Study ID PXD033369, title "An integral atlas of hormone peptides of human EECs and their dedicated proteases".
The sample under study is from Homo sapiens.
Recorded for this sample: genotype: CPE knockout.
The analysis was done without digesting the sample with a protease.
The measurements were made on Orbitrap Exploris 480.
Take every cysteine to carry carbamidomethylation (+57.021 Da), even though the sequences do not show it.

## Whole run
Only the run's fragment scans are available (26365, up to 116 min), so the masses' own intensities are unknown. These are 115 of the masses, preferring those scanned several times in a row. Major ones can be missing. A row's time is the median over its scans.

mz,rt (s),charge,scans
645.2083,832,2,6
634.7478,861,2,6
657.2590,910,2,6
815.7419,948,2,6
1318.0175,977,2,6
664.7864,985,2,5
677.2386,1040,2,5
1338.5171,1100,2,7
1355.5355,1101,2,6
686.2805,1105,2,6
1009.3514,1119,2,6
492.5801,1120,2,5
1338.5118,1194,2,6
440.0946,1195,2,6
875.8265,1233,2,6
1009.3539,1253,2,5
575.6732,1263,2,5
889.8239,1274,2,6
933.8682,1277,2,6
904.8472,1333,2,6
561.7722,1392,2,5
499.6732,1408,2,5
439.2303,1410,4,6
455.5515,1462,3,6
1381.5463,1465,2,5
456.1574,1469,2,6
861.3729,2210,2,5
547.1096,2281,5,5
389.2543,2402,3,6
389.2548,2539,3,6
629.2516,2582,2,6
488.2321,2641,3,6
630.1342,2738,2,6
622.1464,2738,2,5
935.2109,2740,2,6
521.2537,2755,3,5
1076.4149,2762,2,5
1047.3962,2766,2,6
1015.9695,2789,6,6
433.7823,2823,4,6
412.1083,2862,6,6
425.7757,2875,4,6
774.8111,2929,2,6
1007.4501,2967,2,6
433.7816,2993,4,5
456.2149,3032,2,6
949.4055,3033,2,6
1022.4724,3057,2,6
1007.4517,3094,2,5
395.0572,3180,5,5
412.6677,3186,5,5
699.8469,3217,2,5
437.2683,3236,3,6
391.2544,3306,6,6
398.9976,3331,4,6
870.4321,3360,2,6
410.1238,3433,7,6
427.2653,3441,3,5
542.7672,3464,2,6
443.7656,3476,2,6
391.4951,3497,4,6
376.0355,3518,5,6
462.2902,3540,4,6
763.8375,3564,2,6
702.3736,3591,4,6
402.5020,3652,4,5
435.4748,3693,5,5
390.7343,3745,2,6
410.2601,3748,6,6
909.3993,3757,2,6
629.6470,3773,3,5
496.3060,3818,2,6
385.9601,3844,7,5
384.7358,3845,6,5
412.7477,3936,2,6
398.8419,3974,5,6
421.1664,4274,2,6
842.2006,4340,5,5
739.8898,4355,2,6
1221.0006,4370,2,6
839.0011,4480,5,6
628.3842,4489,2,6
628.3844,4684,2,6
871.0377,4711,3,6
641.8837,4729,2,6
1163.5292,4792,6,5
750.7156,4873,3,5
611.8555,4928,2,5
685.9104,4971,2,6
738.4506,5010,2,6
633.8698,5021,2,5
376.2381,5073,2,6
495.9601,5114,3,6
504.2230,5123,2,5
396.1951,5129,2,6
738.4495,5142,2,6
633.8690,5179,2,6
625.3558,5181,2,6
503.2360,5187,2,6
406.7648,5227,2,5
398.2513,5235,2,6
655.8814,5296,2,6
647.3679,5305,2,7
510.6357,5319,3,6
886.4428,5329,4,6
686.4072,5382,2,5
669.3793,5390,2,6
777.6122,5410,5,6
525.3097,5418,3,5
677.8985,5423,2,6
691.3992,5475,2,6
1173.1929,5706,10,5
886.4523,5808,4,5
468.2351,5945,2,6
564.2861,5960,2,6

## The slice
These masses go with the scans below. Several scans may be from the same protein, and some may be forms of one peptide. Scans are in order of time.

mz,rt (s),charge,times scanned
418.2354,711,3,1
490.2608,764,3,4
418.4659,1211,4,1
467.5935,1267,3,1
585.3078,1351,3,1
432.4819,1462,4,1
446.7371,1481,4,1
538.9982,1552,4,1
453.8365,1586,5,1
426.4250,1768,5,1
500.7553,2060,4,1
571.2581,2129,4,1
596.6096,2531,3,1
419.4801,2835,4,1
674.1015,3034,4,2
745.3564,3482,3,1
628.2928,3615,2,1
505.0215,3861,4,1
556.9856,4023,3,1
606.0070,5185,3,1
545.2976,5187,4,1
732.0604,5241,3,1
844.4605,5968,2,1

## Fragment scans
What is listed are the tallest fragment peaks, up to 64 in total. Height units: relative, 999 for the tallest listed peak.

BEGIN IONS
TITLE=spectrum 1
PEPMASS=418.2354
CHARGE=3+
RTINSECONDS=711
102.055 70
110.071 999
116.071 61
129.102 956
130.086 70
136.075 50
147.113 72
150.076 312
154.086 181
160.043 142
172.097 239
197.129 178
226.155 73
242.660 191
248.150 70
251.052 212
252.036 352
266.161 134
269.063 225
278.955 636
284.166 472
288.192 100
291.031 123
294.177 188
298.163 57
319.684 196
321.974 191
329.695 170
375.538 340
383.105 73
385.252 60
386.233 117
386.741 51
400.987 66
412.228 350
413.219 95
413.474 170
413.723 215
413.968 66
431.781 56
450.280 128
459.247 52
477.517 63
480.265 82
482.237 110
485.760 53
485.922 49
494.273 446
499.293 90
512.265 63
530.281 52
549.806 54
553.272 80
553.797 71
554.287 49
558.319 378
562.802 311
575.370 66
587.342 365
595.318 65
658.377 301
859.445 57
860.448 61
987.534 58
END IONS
Peptide candidates: {"HKSEIAHRFK": "confident"}
Fragment annotation: 110.071 is Imm-H; 129.102 is y1-H2O; 494.273 is y8^2; 558.319 is y9^2; 587.342 is y4; 412.228 is parent-H2O^3; 658.377 is y5; 294.177 is y2; 329.695 is y5^2; 266.161 is b2; 450.280 is y3; 386.233 is y6^2; 482.237 is b4; 480.265 is b8^2; 147.113 is y1; 553.797 is b9^2; 130.086 is y1-NH3; 248.150 is b2-H2O; 102.055 is Imm-E; 595.318 is b5; 987.534 is y8; 298.163 is b5^2; 549.806 is y9-NH3^2; 485.760 is y8-NH3^2

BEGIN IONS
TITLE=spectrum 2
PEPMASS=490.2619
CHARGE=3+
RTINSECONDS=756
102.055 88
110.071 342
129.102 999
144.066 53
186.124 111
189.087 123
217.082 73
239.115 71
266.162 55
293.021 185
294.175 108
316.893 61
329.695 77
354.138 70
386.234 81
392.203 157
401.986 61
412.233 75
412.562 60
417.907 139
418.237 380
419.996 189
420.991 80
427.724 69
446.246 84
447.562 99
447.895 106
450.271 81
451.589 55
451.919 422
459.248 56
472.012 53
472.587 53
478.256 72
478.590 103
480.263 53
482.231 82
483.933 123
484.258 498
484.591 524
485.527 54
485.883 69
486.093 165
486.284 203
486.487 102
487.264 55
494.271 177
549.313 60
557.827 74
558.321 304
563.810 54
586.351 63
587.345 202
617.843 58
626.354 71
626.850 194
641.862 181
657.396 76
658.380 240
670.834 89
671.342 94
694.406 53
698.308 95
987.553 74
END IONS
Compared with scan 1, this peptide measures about 216.08 Da heavier. The peaks in common include scan 1's y2, y4, y5, y5^2, y6^2, y8, y8^2 and y9^2. Moved by the same mass: scan 1's b2 to 482.231 (b4 here), b4 to 698.308 (b6 here).
Peptide candidates: {"DTHKSEIAHRFK": "confident"}
Fragment annotation: 129.102 is y1-H2O; 484.591 is parent-NH3^3; 484.258 is parent-H2O^3; 451.919 is y11^3; 418.237 is y10^3; 110.071 is Imm-H; 558.321 is y9^2; 658.380 is y5; 587.345 is y4; 626.850 is y10^2; 494.271 is y8^2; 189.087 is a2; 294.175 is y2; 698.308 is b6; 102.055 is Imm-E; 482.231 is b4; 386.234 is y6^2; 329.695 is y5^2; 987.553 is y8; 217.082 is b2; 354.138 is b3; 549.313 is y9-H2O^2; 617.843 is y10-H2O^2

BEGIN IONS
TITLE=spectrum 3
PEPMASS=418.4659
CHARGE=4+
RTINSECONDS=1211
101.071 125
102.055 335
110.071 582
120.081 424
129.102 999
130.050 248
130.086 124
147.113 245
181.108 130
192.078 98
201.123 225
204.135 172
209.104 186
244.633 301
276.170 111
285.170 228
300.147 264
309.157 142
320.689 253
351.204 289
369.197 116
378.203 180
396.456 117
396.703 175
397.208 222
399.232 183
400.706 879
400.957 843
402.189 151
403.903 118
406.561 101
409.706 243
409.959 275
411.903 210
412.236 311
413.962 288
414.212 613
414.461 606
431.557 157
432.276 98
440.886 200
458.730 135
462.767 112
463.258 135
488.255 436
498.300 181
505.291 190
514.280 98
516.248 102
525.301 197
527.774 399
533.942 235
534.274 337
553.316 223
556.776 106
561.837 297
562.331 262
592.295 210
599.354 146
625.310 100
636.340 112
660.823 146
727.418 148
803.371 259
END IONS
Peptide candidates: {"AHRFKDLGEEHFKG": "confident"}
Fragment annotation: 400.706 is y13^4; 400.957 is y13^4 iso1; 414.212 is parent-NH3^4; 414.461 is parent-NH3^4 iso1; 110.071 is Imm-H; 488.255 is y4; 120.081 is Imm-F; 527.774 is b9^2; 534.274 is y13^3 iso1; 102.055 is Imm-E; 244.633 is y4^2; 351.204 is y3; 413.962 is parent-H2O^4; 300.147 is y5-H2O^2; 803.371 is y7; 320.689 is b5^2; 533.942 is y13^3; 592.295 is b10^2; 440.886 is b11^3; 209.104 is b2; 378.203 is b6^2; 204.135 is y2; 402.189 is y7^2; 660.823 is b11^2; 309.157 is y5^2; 458.730 is y8^2; 463.258 is b8^2; 181.108 is a2; 369.197 is b6-H2O^2; 516.248 is y9^2; 432.276 is int. RFK

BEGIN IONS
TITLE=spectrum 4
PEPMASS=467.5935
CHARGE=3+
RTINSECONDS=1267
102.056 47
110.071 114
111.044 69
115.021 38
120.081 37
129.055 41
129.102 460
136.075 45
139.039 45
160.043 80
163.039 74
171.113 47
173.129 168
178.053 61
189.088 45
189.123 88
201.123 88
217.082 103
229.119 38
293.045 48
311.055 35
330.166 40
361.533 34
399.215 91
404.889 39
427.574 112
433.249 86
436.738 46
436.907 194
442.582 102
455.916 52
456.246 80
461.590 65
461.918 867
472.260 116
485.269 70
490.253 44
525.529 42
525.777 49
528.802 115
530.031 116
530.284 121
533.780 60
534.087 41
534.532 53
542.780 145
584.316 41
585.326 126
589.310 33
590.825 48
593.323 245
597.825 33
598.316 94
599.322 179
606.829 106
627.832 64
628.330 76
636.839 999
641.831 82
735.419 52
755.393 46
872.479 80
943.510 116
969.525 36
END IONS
Peptide candidates: {"KSEIAHRFKDLG": "confident"}
Fragment annotation: 636.839 is y11^2; 461.918 is parent-NH3^3; 593.323 is y10^2; 472.260 is y8^2; 943.510 is y8; 528.802 is y9^2; 110.071 is Imm-H; 606.829 is b10^2; 217.082 is int. SE; 598.316 is b10-NH3^2; 189.123 is y2; 201.123 is int. DL-CO; 872.479 is y7; 628.330 is y11-NH3^2; 485.269 is b8^2; 461.590 is parent-H2O^3; 627.832 is y11-H2O^2; 735.419 is y6; 102.056 is Imm-E; 171.113 is y2-H2O; 436.738 is y7^2; 189.088 is int. SE-CO; 584.316 is y10-H2O^2; 330.166 is int. SEI; 229.119 is int. DL; 120.081 is Imm-F; 969.525 is b8; 597.825 is b10-H2O^2

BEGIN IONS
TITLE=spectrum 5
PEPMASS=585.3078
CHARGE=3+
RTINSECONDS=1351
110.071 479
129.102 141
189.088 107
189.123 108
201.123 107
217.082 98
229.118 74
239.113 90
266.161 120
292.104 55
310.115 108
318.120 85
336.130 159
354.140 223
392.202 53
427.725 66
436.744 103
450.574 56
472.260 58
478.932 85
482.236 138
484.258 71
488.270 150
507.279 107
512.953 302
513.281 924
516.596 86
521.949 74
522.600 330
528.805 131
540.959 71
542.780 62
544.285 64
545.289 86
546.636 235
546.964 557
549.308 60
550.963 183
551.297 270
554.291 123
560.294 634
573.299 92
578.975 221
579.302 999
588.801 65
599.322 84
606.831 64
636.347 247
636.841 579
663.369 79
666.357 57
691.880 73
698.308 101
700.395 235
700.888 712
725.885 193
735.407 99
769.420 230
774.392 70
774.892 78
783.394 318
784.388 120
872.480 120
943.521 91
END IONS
Against scan 2, the neutral mass is about 285.14 Da heavier. Shared peaks include that scan's b2, b3, b4 and b6. Moved by the same mass, divided by the ion's charge: scan 2's y2 to 579.302 (y5 here), y4 to 872.480 (y7 here), y5 to 943.521 (y8 here), y5^2 to 472.260 (y8^2 here), y6^2 to 528.805 (y9^2 here).
Peptide candidates: {"DTHKSEIAHRFKDLG": "confident"}
Fragment annotation: 579.302 is y5; 513.281 is y13^3; 700.888 is y12^2; 636.841 is y11^2; 546.964 is y14^3; 110.071 is Imm-H; 783.394 is b13^2; 769.420 is y13^2; 354.140 is b3; 725.885 is b12^2; 336.130 is b3-H2O; 482.236 is b4; 528.805 is y9^2; 266.161 is int. HK; 872.480 is y7; 189.123 is y2; 189.088 is a2; 201.123 is int. DL-CO; 436.744 is y7^2; 698.308 is b6; 735.407 is y6; 217.082 is b2; 943.521 is y8; 239.113 is int. TH; 774.892 is b13-NH3^2; 229.118 is int. DL; 691.880 is y12-H2O^2; 774.392 is b13-H2O^2; 472.260 is y8^2

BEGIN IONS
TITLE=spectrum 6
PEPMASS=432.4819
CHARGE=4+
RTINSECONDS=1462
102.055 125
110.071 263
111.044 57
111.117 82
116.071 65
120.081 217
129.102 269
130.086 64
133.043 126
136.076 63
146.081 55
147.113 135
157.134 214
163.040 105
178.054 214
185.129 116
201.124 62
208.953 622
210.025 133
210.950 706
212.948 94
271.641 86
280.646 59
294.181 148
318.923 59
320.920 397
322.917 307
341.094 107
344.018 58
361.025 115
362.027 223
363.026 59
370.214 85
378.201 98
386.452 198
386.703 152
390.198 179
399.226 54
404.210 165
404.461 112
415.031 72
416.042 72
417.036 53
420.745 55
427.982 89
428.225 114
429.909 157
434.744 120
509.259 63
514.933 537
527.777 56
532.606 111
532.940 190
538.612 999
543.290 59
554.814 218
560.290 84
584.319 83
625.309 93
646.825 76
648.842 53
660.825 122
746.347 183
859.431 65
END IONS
Peptide candidates: {"IAHRFKDLGEEHFK": "confident"}
Fragment annotation: 538.612 is y13^3; 514.933 is y12^3; 129.102 is y1-H2O; 110.071 is Imm-H; 120.081 is Imm-F; 157.134 is a2; 386.452 is y12^4; 746.347 is y6; 404.210 is y13^4; 386.703 is y12^4 iso1; 294.181 is y2; 147.113 is y1; 102.055 is Imm-E; 434.744 is b7^2; 185.129 is b2; 428.225 is parent-NH3^4; 404.461 is y13^4 iso1; 625.309 is y10^2; 427.982 is parent-H2O^4; 271.641 is y4-H2O^2; 584.319 is b10^2; 859.431 is y7; 130.086 is y1-NH3; 280.646 is y4^2; 648.842 is b11^2

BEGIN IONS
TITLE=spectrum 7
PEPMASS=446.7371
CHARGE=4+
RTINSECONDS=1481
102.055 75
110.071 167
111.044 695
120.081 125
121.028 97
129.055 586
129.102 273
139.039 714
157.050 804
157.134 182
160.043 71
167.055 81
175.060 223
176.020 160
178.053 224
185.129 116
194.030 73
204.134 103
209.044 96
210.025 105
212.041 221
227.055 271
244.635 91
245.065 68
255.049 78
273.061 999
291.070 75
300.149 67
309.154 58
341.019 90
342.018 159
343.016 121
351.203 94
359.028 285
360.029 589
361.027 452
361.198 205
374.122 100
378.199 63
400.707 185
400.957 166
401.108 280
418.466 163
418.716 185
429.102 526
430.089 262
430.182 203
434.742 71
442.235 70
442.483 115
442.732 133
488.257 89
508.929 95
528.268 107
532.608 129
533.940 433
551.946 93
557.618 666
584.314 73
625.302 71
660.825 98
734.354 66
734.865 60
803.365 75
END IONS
Relative to scan 6, the neutral mass is about 57.02 Da heavier. The peaks in common include scan 6's b2, b7^2 and b10^2. Moved by the same mass, divided by the ion's charge: scan 6's y1 to 204.134 (y2 here), y2 to 351.203 (y3 here), y4^2 to 309.154 (y5^2 here), y6 to 803.365 (y7 here), y12^3 to 533.940 (y13^3 here).
Peptide candidates: {"IAHRFKDLGEEHFKG": "confident"}
Fragment annotation: 557.618 is y14^3; 533.940 is y13^3; 418.716 is y14^4 iso1; 400.707 is y13^4; 157.134 is a2; 110.071 is Imm-H; 400.957 is y13^4 iso1; 418.466 is y14^4; 442.732 is parent-NH3^4 iso1; 120.081 is Imm-F; 185.129 is b2; 442.483 is parent-NH3^4; 204.134 is y2; 351.203 is y3; 244.635 is y4^2; 488.257 is y4; 803.365 is y7; 102.055 is Imm-E; 584.314 is b10^2; 434.742 is b7^2; 442.235 is parent-H2O^4; 300.149 is y5-H2O^2; 309.154 is y5^2

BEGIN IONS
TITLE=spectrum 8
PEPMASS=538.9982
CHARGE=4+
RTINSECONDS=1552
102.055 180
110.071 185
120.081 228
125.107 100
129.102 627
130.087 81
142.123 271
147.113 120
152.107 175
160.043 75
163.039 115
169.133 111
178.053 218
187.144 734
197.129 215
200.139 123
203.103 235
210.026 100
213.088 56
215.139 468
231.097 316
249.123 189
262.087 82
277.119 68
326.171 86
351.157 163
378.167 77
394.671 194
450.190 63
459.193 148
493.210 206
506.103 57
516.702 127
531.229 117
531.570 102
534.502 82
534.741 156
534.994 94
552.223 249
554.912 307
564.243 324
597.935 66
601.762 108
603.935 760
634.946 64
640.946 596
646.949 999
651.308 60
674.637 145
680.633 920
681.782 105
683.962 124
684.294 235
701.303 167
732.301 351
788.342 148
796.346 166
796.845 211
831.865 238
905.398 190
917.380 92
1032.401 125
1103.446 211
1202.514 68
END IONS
Peptide candidates: {"LTEFAKTCVADESHAGCEK": "confident"}
Fragment annotation: 646.949 is y17^3; 680.633 is y18^3; 603.935 is y16^3; 187.144 is a2; 129.102 is y1-H2O; 215.139 is b2; 732.301 is y13^2; 564.243 is y5; 231.097 is int. TE; 554.912 is y15^3; 552.223 is y10^2; 831.865 is y15^2; 203.103 is int. TE-CO; 120.081 is Imm-F; 197.129 is b2-H2O; 796.845 is y14^2 iso1; 1103.446 is y10; 493.210 is y4; 394.671 is y7^2; 905.398 is y16^2; 249.123 is int. EF-CO; 110.071 is Imm-H; 102.055 is Imm-E; 701.303 is y6; 796.346 is y14^2; 351.157 is y6^2; 534.741 is parent-NH3^4; 459.193 is y8^2; 788.342 is y7; 516.702 is y9^2; 1032.401 is y9; 200.139 is int. AK; 147.113 is y1; 531.229 is y14^3; 601.762 is y11^2; 681.782 is y12^2; 534.994 is parent-NH3^4 iso1; 917.380 is y8; 326.171 is b3-H2O; 262.087 is int. TC; 130.087 is y1-NH3; 378.167 is int. TEF; 277.119 is int. EF; 1202.514 is y11; 450.190 is y8-H2O^2; 213.088 is int. TE-H2O

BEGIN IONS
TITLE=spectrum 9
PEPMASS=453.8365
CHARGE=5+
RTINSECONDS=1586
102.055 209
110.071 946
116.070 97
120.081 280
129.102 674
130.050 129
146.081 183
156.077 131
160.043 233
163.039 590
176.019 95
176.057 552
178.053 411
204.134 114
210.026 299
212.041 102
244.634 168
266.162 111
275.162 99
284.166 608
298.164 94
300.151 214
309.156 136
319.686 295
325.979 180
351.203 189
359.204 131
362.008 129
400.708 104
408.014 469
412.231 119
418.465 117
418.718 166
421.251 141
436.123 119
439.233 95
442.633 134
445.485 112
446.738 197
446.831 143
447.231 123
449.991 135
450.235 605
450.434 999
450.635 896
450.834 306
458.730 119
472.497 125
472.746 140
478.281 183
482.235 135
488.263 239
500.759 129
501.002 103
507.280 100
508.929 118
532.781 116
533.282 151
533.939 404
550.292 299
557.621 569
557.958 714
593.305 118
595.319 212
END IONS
Compared with scan 7, this peptide measures about 481.23 Da heavier. The peaks in common include that scan's y2, y3, y4, y4^2, y5^2, y13^3 and y14^3.
Peptide candidates: {"HKSEIAHRFKDLGEEHFKG": "confident"}
Fragment annotation: 450.434 is parent-NH3^5; 110.071 is Imm-H; 450.635 is parent-NH3^5 iso1; 557.958 is y14^3 iso1; 450.235 is parent-H2O^5; 557.621 is y14^3; 533.939 is y13^3; 450.834 is parent-NH3^5 iso2; 550.292 is b14^3; 120.081 is Imm-F; 488.263 is y4; 300.151 is y5-H2O^2; 595.319 is b5; 102.055 is Imm-E; 351.203 is y3; 244.634 is y4^2; 309.156 is y5^2; 482.235 is b4; 458.730 is y8^2; 412.231 is b10^3; 593.305 is b15^3; 204.134 is y2; 266.162 is b2; 507.280 is b13^3; 298.164 is b5^2

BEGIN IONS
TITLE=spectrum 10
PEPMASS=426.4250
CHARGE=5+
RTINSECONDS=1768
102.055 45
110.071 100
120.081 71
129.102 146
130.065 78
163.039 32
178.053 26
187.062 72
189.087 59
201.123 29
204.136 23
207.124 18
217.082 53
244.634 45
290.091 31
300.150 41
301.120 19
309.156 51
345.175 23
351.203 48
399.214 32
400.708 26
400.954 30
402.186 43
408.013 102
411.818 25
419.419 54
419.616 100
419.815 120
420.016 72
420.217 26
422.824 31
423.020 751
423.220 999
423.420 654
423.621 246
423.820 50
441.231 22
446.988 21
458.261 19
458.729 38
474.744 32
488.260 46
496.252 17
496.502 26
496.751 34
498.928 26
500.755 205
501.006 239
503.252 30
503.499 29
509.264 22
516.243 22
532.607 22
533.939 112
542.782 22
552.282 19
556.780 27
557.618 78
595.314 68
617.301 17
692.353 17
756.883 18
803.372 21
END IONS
Compared with scan 9, the neutral mass is about 137.06 Da lighter. Recurring here: scan 9's y2, y3, y4, y4^2, y5^2, y8^2, y13^3 and y14^3. Shifted by that mass: that scan's b4 to 345.175 (b3 here), b5 to 458.261 (b4 here).
Peptide candidates: {"KSEIAHRFKDLGEEHFKG": "confident"}
Fragment annotation: 423.220 is parent-NH3^5 iso1; 423.020 is parent-NH3^5; 423.420 is parent-NH3^5 iso2; 423.621 is parent-NH3^5 iso3; 533.939 is y13^3; 110.071 is Imm-H; 557.618 is y14^3; 120.081 is Imm-F; 595.314 is y15^3; 309.156 is y5^2; 351.203 is y3; 488.260 is y4; 102.055 is Imm-E; 244.634 is y4^2; 402.186 is y7^2; 300.150 is y5-H2O^2; 458.729 is y8^2; 422.824 is parent-H2O^5; 345.175 is b3; 204.136 is y2; 441.231 is b4-NH3; 516.243 is y9^2; 803.372 is y7; 458.261 is b4; 617.301 is y5

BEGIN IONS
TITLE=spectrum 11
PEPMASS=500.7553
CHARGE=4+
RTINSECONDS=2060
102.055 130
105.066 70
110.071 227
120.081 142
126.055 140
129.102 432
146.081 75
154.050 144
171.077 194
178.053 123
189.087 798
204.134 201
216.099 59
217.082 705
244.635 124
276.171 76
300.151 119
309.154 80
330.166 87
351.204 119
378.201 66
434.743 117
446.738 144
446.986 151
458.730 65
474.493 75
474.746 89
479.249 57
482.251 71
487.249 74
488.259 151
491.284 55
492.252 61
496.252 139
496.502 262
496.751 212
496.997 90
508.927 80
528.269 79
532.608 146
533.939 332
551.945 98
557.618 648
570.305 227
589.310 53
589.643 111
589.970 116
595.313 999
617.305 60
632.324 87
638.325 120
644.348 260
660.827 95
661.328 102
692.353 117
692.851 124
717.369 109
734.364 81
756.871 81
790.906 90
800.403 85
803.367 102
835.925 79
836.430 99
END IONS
Against scan 10, this peptide measures about 128.10 Da lighter. Shared peaks include scan 10's y4^2, y5, y5^2, y7, y8^2, y13^3, y14^3 and y15^3. Moved by the same mass: scan 10's b3 to 217.082 (b2 here), b4 to 330.166 (b3 here).
Peptide candidates: {"SEIAHRFKDLGEEHFKG": "confident"}
Fragment annotation: 595.313 is y15^3; 189.087 is a2; 217.082 is b2; 557.618 is y14^3; 533.939 is y13^3; 496.502 is parent-NH3^4; 110.071 is Imm-H; 496.751 is parent-NH3^4 iso1; 204.134 is y2; 446.986 is y15^4 iso1; 488.259 is y4; 446.738 is y15^4; 120.081 is Imm-F; 496.252 is parent-H2O^4; 102.055 is Imm-E; 692.851 is b12^2 iso1; 244.635 is y4^2; 638.325 is y16^3; 351.204 is y3; 300.151 is y5-H2O^2; 692.353 is b12^2; 803.367 is y7; 836.430 is y14^2 iso1; 330.166 is b3; 800.403 is y13^2; 756.871 is b13^2; 309.154 is y5^2; 835.925 is y14^2; 276.171 is int. FK; 458.730 is y8^2; 617.305 is y5

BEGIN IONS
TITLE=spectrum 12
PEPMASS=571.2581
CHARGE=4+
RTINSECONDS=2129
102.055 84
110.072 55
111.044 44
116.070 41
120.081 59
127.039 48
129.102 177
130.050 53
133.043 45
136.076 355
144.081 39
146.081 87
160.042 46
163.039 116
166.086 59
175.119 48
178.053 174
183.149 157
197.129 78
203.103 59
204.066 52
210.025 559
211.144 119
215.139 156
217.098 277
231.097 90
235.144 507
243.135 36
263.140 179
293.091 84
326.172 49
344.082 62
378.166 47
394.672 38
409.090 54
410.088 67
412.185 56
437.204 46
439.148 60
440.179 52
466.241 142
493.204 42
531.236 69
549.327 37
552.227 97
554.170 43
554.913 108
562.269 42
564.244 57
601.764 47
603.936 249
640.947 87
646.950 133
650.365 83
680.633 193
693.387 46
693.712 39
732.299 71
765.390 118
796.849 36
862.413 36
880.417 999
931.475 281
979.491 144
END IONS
Compared with scan 8, the neutral mass is about 129.04 Da heavier. Recurring here: scan 8's y10^2, y11^2, y13^2, y14^3, y15^3, y16^3, y17^3 and y18^3.
Peptide candidates: {"ELTEFAKTCVADESHAGCEK": "confident"}
Fragment annotation: 603.936 is y16^3; 680.633 is y18^3; 129.102 is y1-H2O; 215.139 is a2; 646.950 is y17^3; 554.913 is y15^3; 552.227 is y10^2; 102.055 is a1; 732.299 is y13^2; 531.236 is y14^3; 120.081 is Imm-F; 564.244 is y5; 110.072 is Imm-H; 326.172 is b3-H2O; 601.764 is y11^2; 378.166 is int. TEF; 133.043 is Imm-C(cam); 493.204 is y4; 394.672 is y7^2; 243.135 is b2

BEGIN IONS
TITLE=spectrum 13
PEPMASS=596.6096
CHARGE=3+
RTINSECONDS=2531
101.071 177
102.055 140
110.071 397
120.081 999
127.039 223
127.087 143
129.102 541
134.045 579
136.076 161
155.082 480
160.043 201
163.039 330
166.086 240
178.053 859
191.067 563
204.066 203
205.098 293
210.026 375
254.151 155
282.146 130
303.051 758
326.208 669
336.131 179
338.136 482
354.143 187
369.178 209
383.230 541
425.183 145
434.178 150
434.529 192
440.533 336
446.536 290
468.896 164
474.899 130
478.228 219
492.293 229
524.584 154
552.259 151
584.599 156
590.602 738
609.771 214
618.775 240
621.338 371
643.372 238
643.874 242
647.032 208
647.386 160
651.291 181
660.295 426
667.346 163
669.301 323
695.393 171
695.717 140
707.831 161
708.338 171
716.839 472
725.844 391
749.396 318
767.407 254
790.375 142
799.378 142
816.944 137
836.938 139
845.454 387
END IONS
Peptide candidates: {"ESHAGCEKSLHTLFGD": "fairly confident"}
Fragment annotation: 120.081 is Imm-F; 590.602 is parent-H2O^3; 134.045 is y1; 191.067 is y2; 338.136 is y3; 716.839 is b13-H2O^2; 660.295 is b12-H2O^2; 110.071 is Imm-H; 725.844 is b13^2; 669.301 is b12^2; 618.775 is b11^2; 609.771 is b11-H2O^2; 354.143 is b3; 336.131 is b3-H2O; 524.584 is y14^3; 425.183 is b4; 799.378 is b14^2; 790.375 is b14-H2O^2; 102.055 is a1

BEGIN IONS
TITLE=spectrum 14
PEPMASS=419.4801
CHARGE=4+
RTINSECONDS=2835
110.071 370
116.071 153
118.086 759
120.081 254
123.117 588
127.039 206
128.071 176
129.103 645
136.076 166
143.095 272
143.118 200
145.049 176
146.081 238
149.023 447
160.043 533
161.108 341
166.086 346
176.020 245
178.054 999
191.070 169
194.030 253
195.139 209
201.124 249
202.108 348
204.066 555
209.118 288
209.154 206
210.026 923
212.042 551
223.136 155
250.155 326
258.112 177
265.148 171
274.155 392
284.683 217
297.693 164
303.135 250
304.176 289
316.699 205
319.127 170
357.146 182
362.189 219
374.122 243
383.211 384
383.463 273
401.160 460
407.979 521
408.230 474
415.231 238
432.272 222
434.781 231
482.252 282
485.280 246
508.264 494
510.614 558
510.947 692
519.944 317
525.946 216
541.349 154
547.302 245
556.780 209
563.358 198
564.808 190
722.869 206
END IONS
Peptide candidates: {"RFKDLGEEHFKGLV": "confident"}
Fragment annotation: 118.086 is y1; 508.264 is y9^2; 274.155 is b4^2; 110.071 is Imm-H; 519.944 is b13^3; 304.176 is b2; 482.252 is b12^3; 120.081 is Imm-F; 547.302 is b4; 415.231 is y7^2; 432.272 is b3; 556.780 is b9^2; 722.869 is b12^2; 563.358 is y5; 564.808 is y10^2; 265.148 is b4-H2O^2

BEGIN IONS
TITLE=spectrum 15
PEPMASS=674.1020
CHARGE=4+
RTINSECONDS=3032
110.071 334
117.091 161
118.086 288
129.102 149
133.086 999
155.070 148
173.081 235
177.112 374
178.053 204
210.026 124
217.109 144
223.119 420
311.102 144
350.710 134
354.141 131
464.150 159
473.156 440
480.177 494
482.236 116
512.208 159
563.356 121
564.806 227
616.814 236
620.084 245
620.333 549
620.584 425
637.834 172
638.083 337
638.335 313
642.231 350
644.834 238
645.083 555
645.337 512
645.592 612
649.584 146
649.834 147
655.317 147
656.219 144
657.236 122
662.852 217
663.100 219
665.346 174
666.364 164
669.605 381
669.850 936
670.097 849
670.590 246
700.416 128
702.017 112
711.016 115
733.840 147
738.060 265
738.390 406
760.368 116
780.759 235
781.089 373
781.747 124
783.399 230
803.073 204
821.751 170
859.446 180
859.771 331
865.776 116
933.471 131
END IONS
Against scan 5, the neutral mass is about 939.48 Da heavier. Shared peaks include that scan's b3, b4 and b13^2.
Peptide candidates: {"DTHKSEIAHRFKDLGEEHFKGLV": "fairly confident"}
Fragment annotation: 669.850 is parent-NH3^4; 670.097 is parent-NH3^4 iso1; 620.333 is y21^4 iso1; 620.584 is y21^4 iso2; 738.390 is y19^3 iso1; 669.605 is parent-H2O^4; 781.089 is y20^3 iso1; 110.071 is Imm-H; 118.086 is y1; 738.060 is y19^3; 620.084 is y21^4; 780.759 is y20^3; 783.399 is b13^2; 564.806 is y10^2; 859.446 is b22^3; 821.751 is b21^3; 350.710 is y6^2; 354.141 is b3; 700.416 is y6; 563.356 is y5; 482.236 is b4; 711.016 is b18^3

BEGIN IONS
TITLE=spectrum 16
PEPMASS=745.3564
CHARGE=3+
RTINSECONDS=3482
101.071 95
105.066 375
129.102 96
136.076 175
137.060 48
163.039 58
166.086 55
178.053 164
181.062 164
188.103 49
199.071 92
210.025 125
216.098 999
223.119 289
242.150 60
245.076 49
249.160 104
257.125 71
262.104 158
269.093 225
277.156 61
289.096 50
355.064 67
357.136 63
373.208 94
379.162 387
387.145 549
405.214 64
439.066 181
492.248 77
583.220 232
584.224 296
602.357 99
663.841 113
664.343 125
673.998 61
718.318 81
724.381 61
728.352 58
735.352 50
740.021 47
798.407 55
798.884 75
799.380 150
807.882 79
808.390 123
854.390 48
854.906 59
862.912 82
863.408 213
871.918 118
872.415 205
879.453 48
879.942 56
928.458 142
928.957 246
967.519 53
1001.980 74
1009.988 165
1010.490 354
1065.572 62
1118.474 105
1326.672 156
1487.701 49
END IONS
Peptide candidates: {"SQYLQQCPFDEHVKLVNE": "fairly confident"}
Fragment annotation: 216.098 is b2; 379.162 is b3; 1010.490 is y16^2 iso1; 928.957 is y15^2 iso1; 863.408 is y14-NH3^2; 872.415 is y14^2 iso1; 136.076 is Imm-Y; 1009.988 is y16^2; 262.104 is y2; 1326.672 is y11; 799.380 is y13-NH3^2; 928.458 is y15^2; 664.343 is y11^2 iso1; 808.390 is y13^2 iso1; 871.918 is y14^2; 663.841 is y11^2; 602.357 is y5; 101.071 is Imm-Q; 199.071 is b2-NH3; 862.912 is y14-H2O^2; 807.882 is y13^2; 492.248 is b4; 798.884 is y13-H2O^2; 405.214 is int. QYL; 967.519 is y8; 735.352 is y12-NH3^2; 245.076 is y2-NH3; 188.103 is a2

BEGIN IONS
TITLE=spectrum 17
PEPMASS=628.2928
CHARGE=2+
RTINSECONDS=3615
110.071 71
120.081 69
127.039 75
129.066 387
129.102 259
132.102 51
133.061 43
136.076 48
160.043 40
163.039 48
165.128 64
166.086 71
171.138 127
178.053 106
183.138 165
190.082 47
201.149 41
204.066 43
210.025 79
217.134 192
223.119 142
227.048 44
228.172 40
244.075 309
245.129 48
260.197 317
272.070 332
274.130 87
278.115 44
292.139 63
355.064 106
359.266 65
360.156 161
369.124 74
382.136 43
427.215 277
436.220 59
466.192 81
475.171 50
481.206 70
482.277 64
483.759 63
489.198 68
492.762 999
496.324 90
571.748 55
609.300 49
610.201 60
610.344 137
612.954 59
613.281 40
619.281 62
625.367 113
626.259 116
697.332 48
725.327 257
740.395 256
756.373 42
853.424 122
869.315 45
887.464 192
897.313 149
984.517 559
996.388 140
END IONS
Peptide candidates: {"(pyro)-QCPFDEHVKL": "confident"}
Fragment annotation: 492.762 is y8^2; 984.517 is y8; 272.070 is b2; 260.197 is y2; 244.075 is a2; 725.327 is int. PFDEHV; 740.395 is y6; 217.134 is int. PF-CO; 887.464 is y7; 360.156 is int. PFD; 897.313 is b7; 996.388 is b8; 626.259 is int. PFDEH; 625.367 is y5; 496.324 is y4; 369.124 is b3; 110.071 is Imm-H; 481.206 is int. DEHV; 120.081 is Imm-F; 489.198 is int. PFDE; 359.266 is y3; 483.759 is y8-H2O^2; 132.102 is y1; 245.129 is int. PF; 382.136 is int. DEH; 228.172 is int. VK

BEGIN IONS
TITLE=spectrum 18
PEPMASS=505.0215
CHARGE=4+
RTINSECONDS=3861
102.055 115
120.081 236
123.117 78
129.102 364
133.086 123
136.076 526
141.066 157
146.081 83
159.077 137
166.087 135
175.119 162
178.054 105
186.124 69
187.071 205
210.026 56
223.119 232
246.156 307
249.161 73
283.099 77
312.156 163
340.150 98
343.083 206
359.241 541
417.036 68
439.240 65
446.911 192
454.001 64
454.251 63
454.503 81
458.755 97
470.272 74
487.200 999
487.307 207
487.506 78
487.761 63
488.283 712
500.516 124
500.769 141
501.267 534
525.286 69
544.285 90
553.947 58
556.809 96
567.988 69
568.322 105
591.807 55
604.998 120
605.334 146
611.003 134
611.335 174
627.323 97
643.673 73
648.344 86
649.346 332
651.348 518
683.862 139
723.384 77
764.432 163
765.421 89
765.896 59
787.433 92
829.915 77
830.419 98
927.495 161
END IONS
Peptide candidates: {"ADEKKFWGKYLYEIAR": "confident"}
Fragment annotation: 488.283 is y4; 359.241 is y3; 501.267 is int. DEKK; 136.076 is Imm-Y; 651.348 is y5; 649.346 is y15^3; 246.156 is y2; 120.081 is Imm-F; 187.071 is b2; 611.335 is y14^3 iso1; 764.432 is y6; 175.119 is y1; 927.495 is y7; 500.769 is parent-NH3^4; 683.862 is b11^2; 159.077 is a2; 611.003 is y14^3; 500.516 is parent-H2O^4; 102.055 is Imm-E; 568.322 is y13^3 iso1; 830.419 is b13^2 iso1; 627.323 is b10^2; 556.809 is y9^2; 787.433 is y12^2; 829.915 is b13^2; 723.384 is y11^2; 470.272 is y4-H2O; 186.124 is int. GK; 525.286 is y12^3; 567.988 is y13^3

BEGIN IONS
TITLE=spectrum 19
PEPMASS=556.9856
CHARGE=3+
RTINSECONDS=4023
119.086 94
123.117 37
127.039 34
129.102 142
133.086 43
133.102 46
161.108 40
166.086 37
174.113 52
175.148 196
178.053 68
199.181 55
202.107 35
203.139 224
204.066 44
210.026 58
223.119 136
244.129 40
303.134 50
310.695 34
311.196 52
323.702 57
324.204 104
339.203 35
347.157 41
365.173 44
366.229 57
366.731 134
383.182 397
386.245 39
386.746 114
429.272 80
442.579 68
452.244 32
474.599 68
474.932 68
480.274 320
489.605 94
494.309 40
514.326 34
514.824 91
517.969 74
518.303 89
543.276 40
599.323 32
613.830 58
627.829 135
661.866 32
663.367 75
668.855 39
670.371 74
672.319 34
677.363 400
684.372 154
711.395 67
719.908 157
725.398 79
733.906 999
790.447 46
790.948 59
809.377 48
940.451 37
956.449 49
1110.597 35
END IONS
Peptide candidates: {"KDLGEEHFKGLVLIA": "confident"}
Fragment annotation: 733.906 is b13^2; 677.363 is b12^2; 203.139 is y2; 627.829 is b11^2; 725.398 is b13-NH3^2; 790.948 is b14^2 iso1; 956.449 is b8; 809.377 is b7; 790.447 is b14^2; 543.276 is b5; 244.129 is b2; 668.855 is b12-NH3^2; 339.203 is b3-H2O; 672.319 is b6

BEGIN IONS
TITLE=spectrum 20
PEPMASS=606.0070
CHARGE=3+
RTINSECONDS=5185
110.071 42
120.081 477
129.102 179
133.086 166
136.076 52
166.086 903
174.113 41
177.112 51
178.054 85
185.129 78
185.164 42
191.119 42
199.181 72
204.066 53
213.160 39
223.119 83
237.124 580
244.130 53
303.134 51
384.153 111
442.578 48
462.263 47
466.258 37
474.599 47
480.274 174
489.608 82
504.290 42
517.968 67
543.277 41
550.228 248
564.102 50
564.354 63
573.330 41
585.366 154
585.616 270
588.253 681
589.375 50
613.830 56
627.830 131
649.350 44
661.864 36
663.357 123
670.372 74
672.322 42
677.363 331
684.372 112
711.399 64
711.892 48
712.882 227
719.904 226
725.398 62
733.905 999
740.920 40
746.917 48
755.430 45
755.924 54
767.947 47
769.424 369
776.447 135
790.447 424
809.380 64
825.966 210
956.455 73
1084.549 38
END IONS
Against scan 19, the neutral mass is about 147.06 Da heavier. Shared peaks include that scan's b5, b6, b7, b8, b11^2, b12^2, b13^2 and b14^2.
Peptide candidates: {"KDLGEEHFKGLVLIAF": "confident"}
Fragment annotation: 733.905 is b13^2; 166.086 is y1; 237.124 is y2; 120.081 is Imm-F; 790.447 is b14^2; 677.363 is b12^2; 825.966 is b15^2; 627.830 is b11^2; 185.129 is int. IA; 956.455 is b8; 809.380 is b7; 725.398 is b13-NH3^2; 244.130 is b2; 672.322 is b6; 185.164 is int. LV-CO; 110.071 is Imm-H; 543.277 is b5; 213.160 is int. LV; 1084.549 is b9

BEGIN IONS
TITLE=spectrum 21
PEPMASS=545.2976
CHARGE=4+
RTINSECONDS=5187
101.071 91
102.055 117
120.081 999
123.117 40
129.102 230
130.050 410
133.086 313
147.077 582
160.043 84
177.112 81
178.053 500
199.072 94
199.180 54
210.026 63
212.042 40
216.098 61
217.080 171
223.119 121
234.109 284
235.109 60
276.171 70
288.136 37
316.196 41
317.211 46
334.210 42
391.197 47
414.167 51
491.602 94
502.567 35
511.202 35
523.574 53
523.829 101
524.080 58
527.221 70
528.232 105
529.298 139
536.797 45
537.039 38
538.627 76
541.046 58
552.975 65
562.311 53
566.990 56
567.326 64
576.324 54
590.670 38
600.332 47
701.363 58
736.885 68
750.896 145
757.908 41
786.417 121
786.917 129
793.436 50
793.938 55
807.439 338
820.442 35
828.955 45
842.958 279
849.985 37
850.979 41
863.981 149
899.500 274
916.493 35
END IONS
Peptide candidates: {"FKDLGEEHFKGLVLIAFSQ": "confident"}
Fragment annotation: 120.081 is Imm-F; 147.077 is y1; 130.050 is y1-NH3; 807.439 is b14^2; 234.109 is y2; 899.500 is b16^2; 217.080 is y2-NH3; 863.981 is b15^2; 750.896 is b13^2; 102.055 is Imm-E; 101.071 is Imm-Q; 538.627 is b14^3; 276.171 is b2; 216.098 is y2-H2O; 235.109 is int. FS; 701.363 is b12^2; 576.324 is b15^3; 391.197 is b3

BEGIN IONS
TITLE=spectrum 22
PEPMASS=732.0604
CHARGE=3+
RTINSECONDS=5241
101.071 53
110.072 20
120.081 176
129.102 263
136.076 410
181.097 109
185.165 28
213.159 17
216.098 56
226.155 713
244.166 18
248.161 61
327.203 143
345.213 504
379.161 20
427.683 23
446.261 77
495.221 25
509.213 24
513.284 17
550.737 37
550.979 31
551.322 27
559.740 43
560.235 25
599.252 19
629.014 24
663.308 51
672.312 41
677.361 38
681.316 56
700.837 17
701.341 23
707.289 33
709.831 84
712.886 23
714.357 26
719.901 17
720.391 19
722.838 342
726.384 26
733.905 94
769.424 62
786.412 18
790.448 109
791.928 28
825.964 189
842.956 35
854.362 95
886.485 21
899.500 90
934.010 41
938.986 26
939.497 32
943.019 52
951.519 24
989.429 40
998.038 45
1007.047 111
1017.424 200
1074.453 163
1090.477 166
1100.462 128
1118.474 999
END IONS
Against scan 20, this peptide measures about 378.16 Da heavier. Recurring here: that scan's b12^2, b13^2, b14^2 and b15^2.
Peptide candidates: {"KDLGEEHFKGLVLIAFSQY": "fairly confident"}
Fragment annotation: 136.076 is Imm-Y; 825.964 is b15^2; 120.081 is Imm-F; 1007.047 is b18^2; 790.448 is b14^2; 733.905 is b13^2; 899.500 is b16^2; 101.071 is Imm-Q; 943.019 is b17^2; 998.038 is b18-H2O^2; 934.010 is b17-H2O^2; 677.361 is b12^2; 726.384 is parent-NH3^3; 110.072 is Imm-H; 379.161 is y3-H2O
Likely interfering peptide: CGERGFFYTPKT, 2+, precursor 731.84. Ions: 248.161 is y2; 345.213 is y3; 446.261 is y4; 707.289 is b6; 854.362 is b7; 1017.424 is b8; 1118.474 is b9

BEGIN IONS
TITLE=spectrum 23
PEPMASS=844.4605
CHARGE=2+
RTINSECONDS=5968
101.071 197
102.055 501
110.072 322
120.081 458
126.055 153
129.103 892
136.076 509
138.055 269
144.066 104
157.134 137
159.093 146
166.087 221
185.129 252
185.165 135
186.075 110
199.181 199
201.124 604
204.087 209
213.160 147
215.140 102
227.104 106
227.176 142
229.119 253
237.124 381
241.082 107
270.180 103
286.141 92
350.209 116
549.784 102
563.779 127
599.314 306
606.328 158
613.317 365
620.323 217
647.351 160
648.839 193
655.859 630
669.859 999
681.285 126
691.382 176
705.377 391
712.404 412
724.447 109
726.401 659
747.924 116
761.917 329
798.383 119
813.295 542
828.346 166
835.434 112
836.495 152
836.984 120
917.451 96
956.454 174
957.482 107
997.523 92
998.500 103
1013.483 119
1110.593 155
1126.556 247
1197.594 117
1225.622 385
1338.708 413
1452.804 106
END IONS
Relative to scan 20, this peptide measures about 128.09 Da lighter. The peaks in common include that scan's y1 and y2. Moved by the same mass, divided by the ion's charge: that scan's b7 to 681.285 (b6 here), b8 to 828.346 (b7 here), b9 to 956.454 (b8 here), b11^2 to 563.779 (b10^2 here), b12^2 to 613.317 (b11^2 here).
Peptide candidates: {"DLGEEHFKGLVLIAF": "confident"}
Fragment annotation: 669.859 is b12^2; 726.401 is b13^2; 201.124 is a2; 102.055 is Imm-E; 120.081 is Imm-F; 1338.708 is b12; 1225.622 is b11; 237.124 is y2; 613.317 is b11^2; 761.917 is b14^2; 110.072 is Imm-H; 229.119 is b2; 185.129 is int. IA; 1126.556 is b10; 166.087 is y1; 199.181 is int. LI-CO; 956.454 is b8; 828.346 is b7; 213.160 is int. LV; 227.176 is int. LI; 157.134 is int. IA-CO; 185.165 is int. LV-CO; 563.779 is b10^2; 681.285 is b6; 1013.483 is b9; 350.209 is y3; 270.180 is int. GLV; 286.141 is b3

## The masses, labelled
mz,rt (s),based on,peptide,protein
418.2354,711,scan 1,HKSEIAHRFK,"ALB of Bos taurus, a contaminant"
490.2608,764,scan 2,DTHKSEIAHRFK,"ALB of Bos taurus, a contaminant"
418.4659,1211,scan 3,AHRFKDLGEEHFKG,"ALB of Bos taurus, a contaminant"
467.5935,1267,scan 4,KSEIAHRFKDLG,"ALB of Bos taurus, a contaminant"
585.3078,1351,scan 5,DTHKSEIAHRFKDLG,"ALB of Bos taurus, a contaminant"
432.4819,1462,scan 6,IAHRFKDLGEEHFK,"ALB of Bos taurus, a contaminant"
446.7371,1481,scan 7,IAHRFKDLGEEHFKG,"ALB of Bos taurus, a contaminant"
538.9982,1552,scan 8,LTEFAKTCVADESHAGCEK,"ALB of Bos taurus, a contaminant"
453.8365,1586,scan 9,HKSEIAHRFKDLGEEHFKG,"ALB of Bos taurus, a contaminant"
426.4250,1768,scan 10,KSEIAHRFKDLGEEHFKG,"ALB of Bos taurus, a contaminant"
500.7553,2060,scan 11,SEIAHRFKDLGEEHFKG,"ALB of Bos taurus, a contaminant"
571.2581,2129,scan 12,ELTEFAKTCVADESHAGCEK,"ALB of Bos taurus, a contaminant"
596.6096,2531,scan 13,ESHAGCEKSLHTLFGD,"ALB of Bos taurus, a contaminant"
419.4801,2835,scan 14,RFKDLGEEHFKGLV,"ALB of Bos taurus, a contaminant"
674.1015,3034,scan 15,DTHKSEIAHRFKDLGEEHFKGLV,"ALB of Bos taurus, a contaminant"
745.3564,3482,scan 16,SQYLQQCPFDEHVKLVNE,"ALB of Bos taurus, a contaminant"
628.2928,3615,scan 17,(pyro)-QCPFDEHVKL,"ALB of Bos taurus, a contaminant"
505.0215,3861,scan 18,ADEKKFWGKYLYEIAR,"ALB of Bos taurus, a contaminant"
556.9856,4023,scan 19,KDLGEEHFKGLVLIA,"ALB of Bos taurus, a contaminant"
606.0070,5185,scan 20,KDLGEEHFKGLVLIAF,"ALB of Bos taurus, a contaminant"
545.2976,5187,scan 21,FKDLGEEHFKGLVLIAFSQ,"ALB of Bos taurus, a contaminant"
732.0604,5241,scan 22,KDLGEEHFKGLVLIAFSQY,"ALB of Bos taurus, a contaminant"
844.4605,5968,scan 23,DLGEEHFKGLVLIAF,"ALB of Bos taurus, a contaminant"

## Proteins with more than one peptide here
- Scans 1, 2, 3, 4, 5, 6, 7, 8, 9, 10, 11, 12, 13, 14, 15, 16, 17, 18, 19, 20, 21, 22 and 23: 23 peptides of Albumin (ALB, P02769, Bos taurus), a common contaminant. These scans cover residues 25-96 and 152-167 of its 607 residues.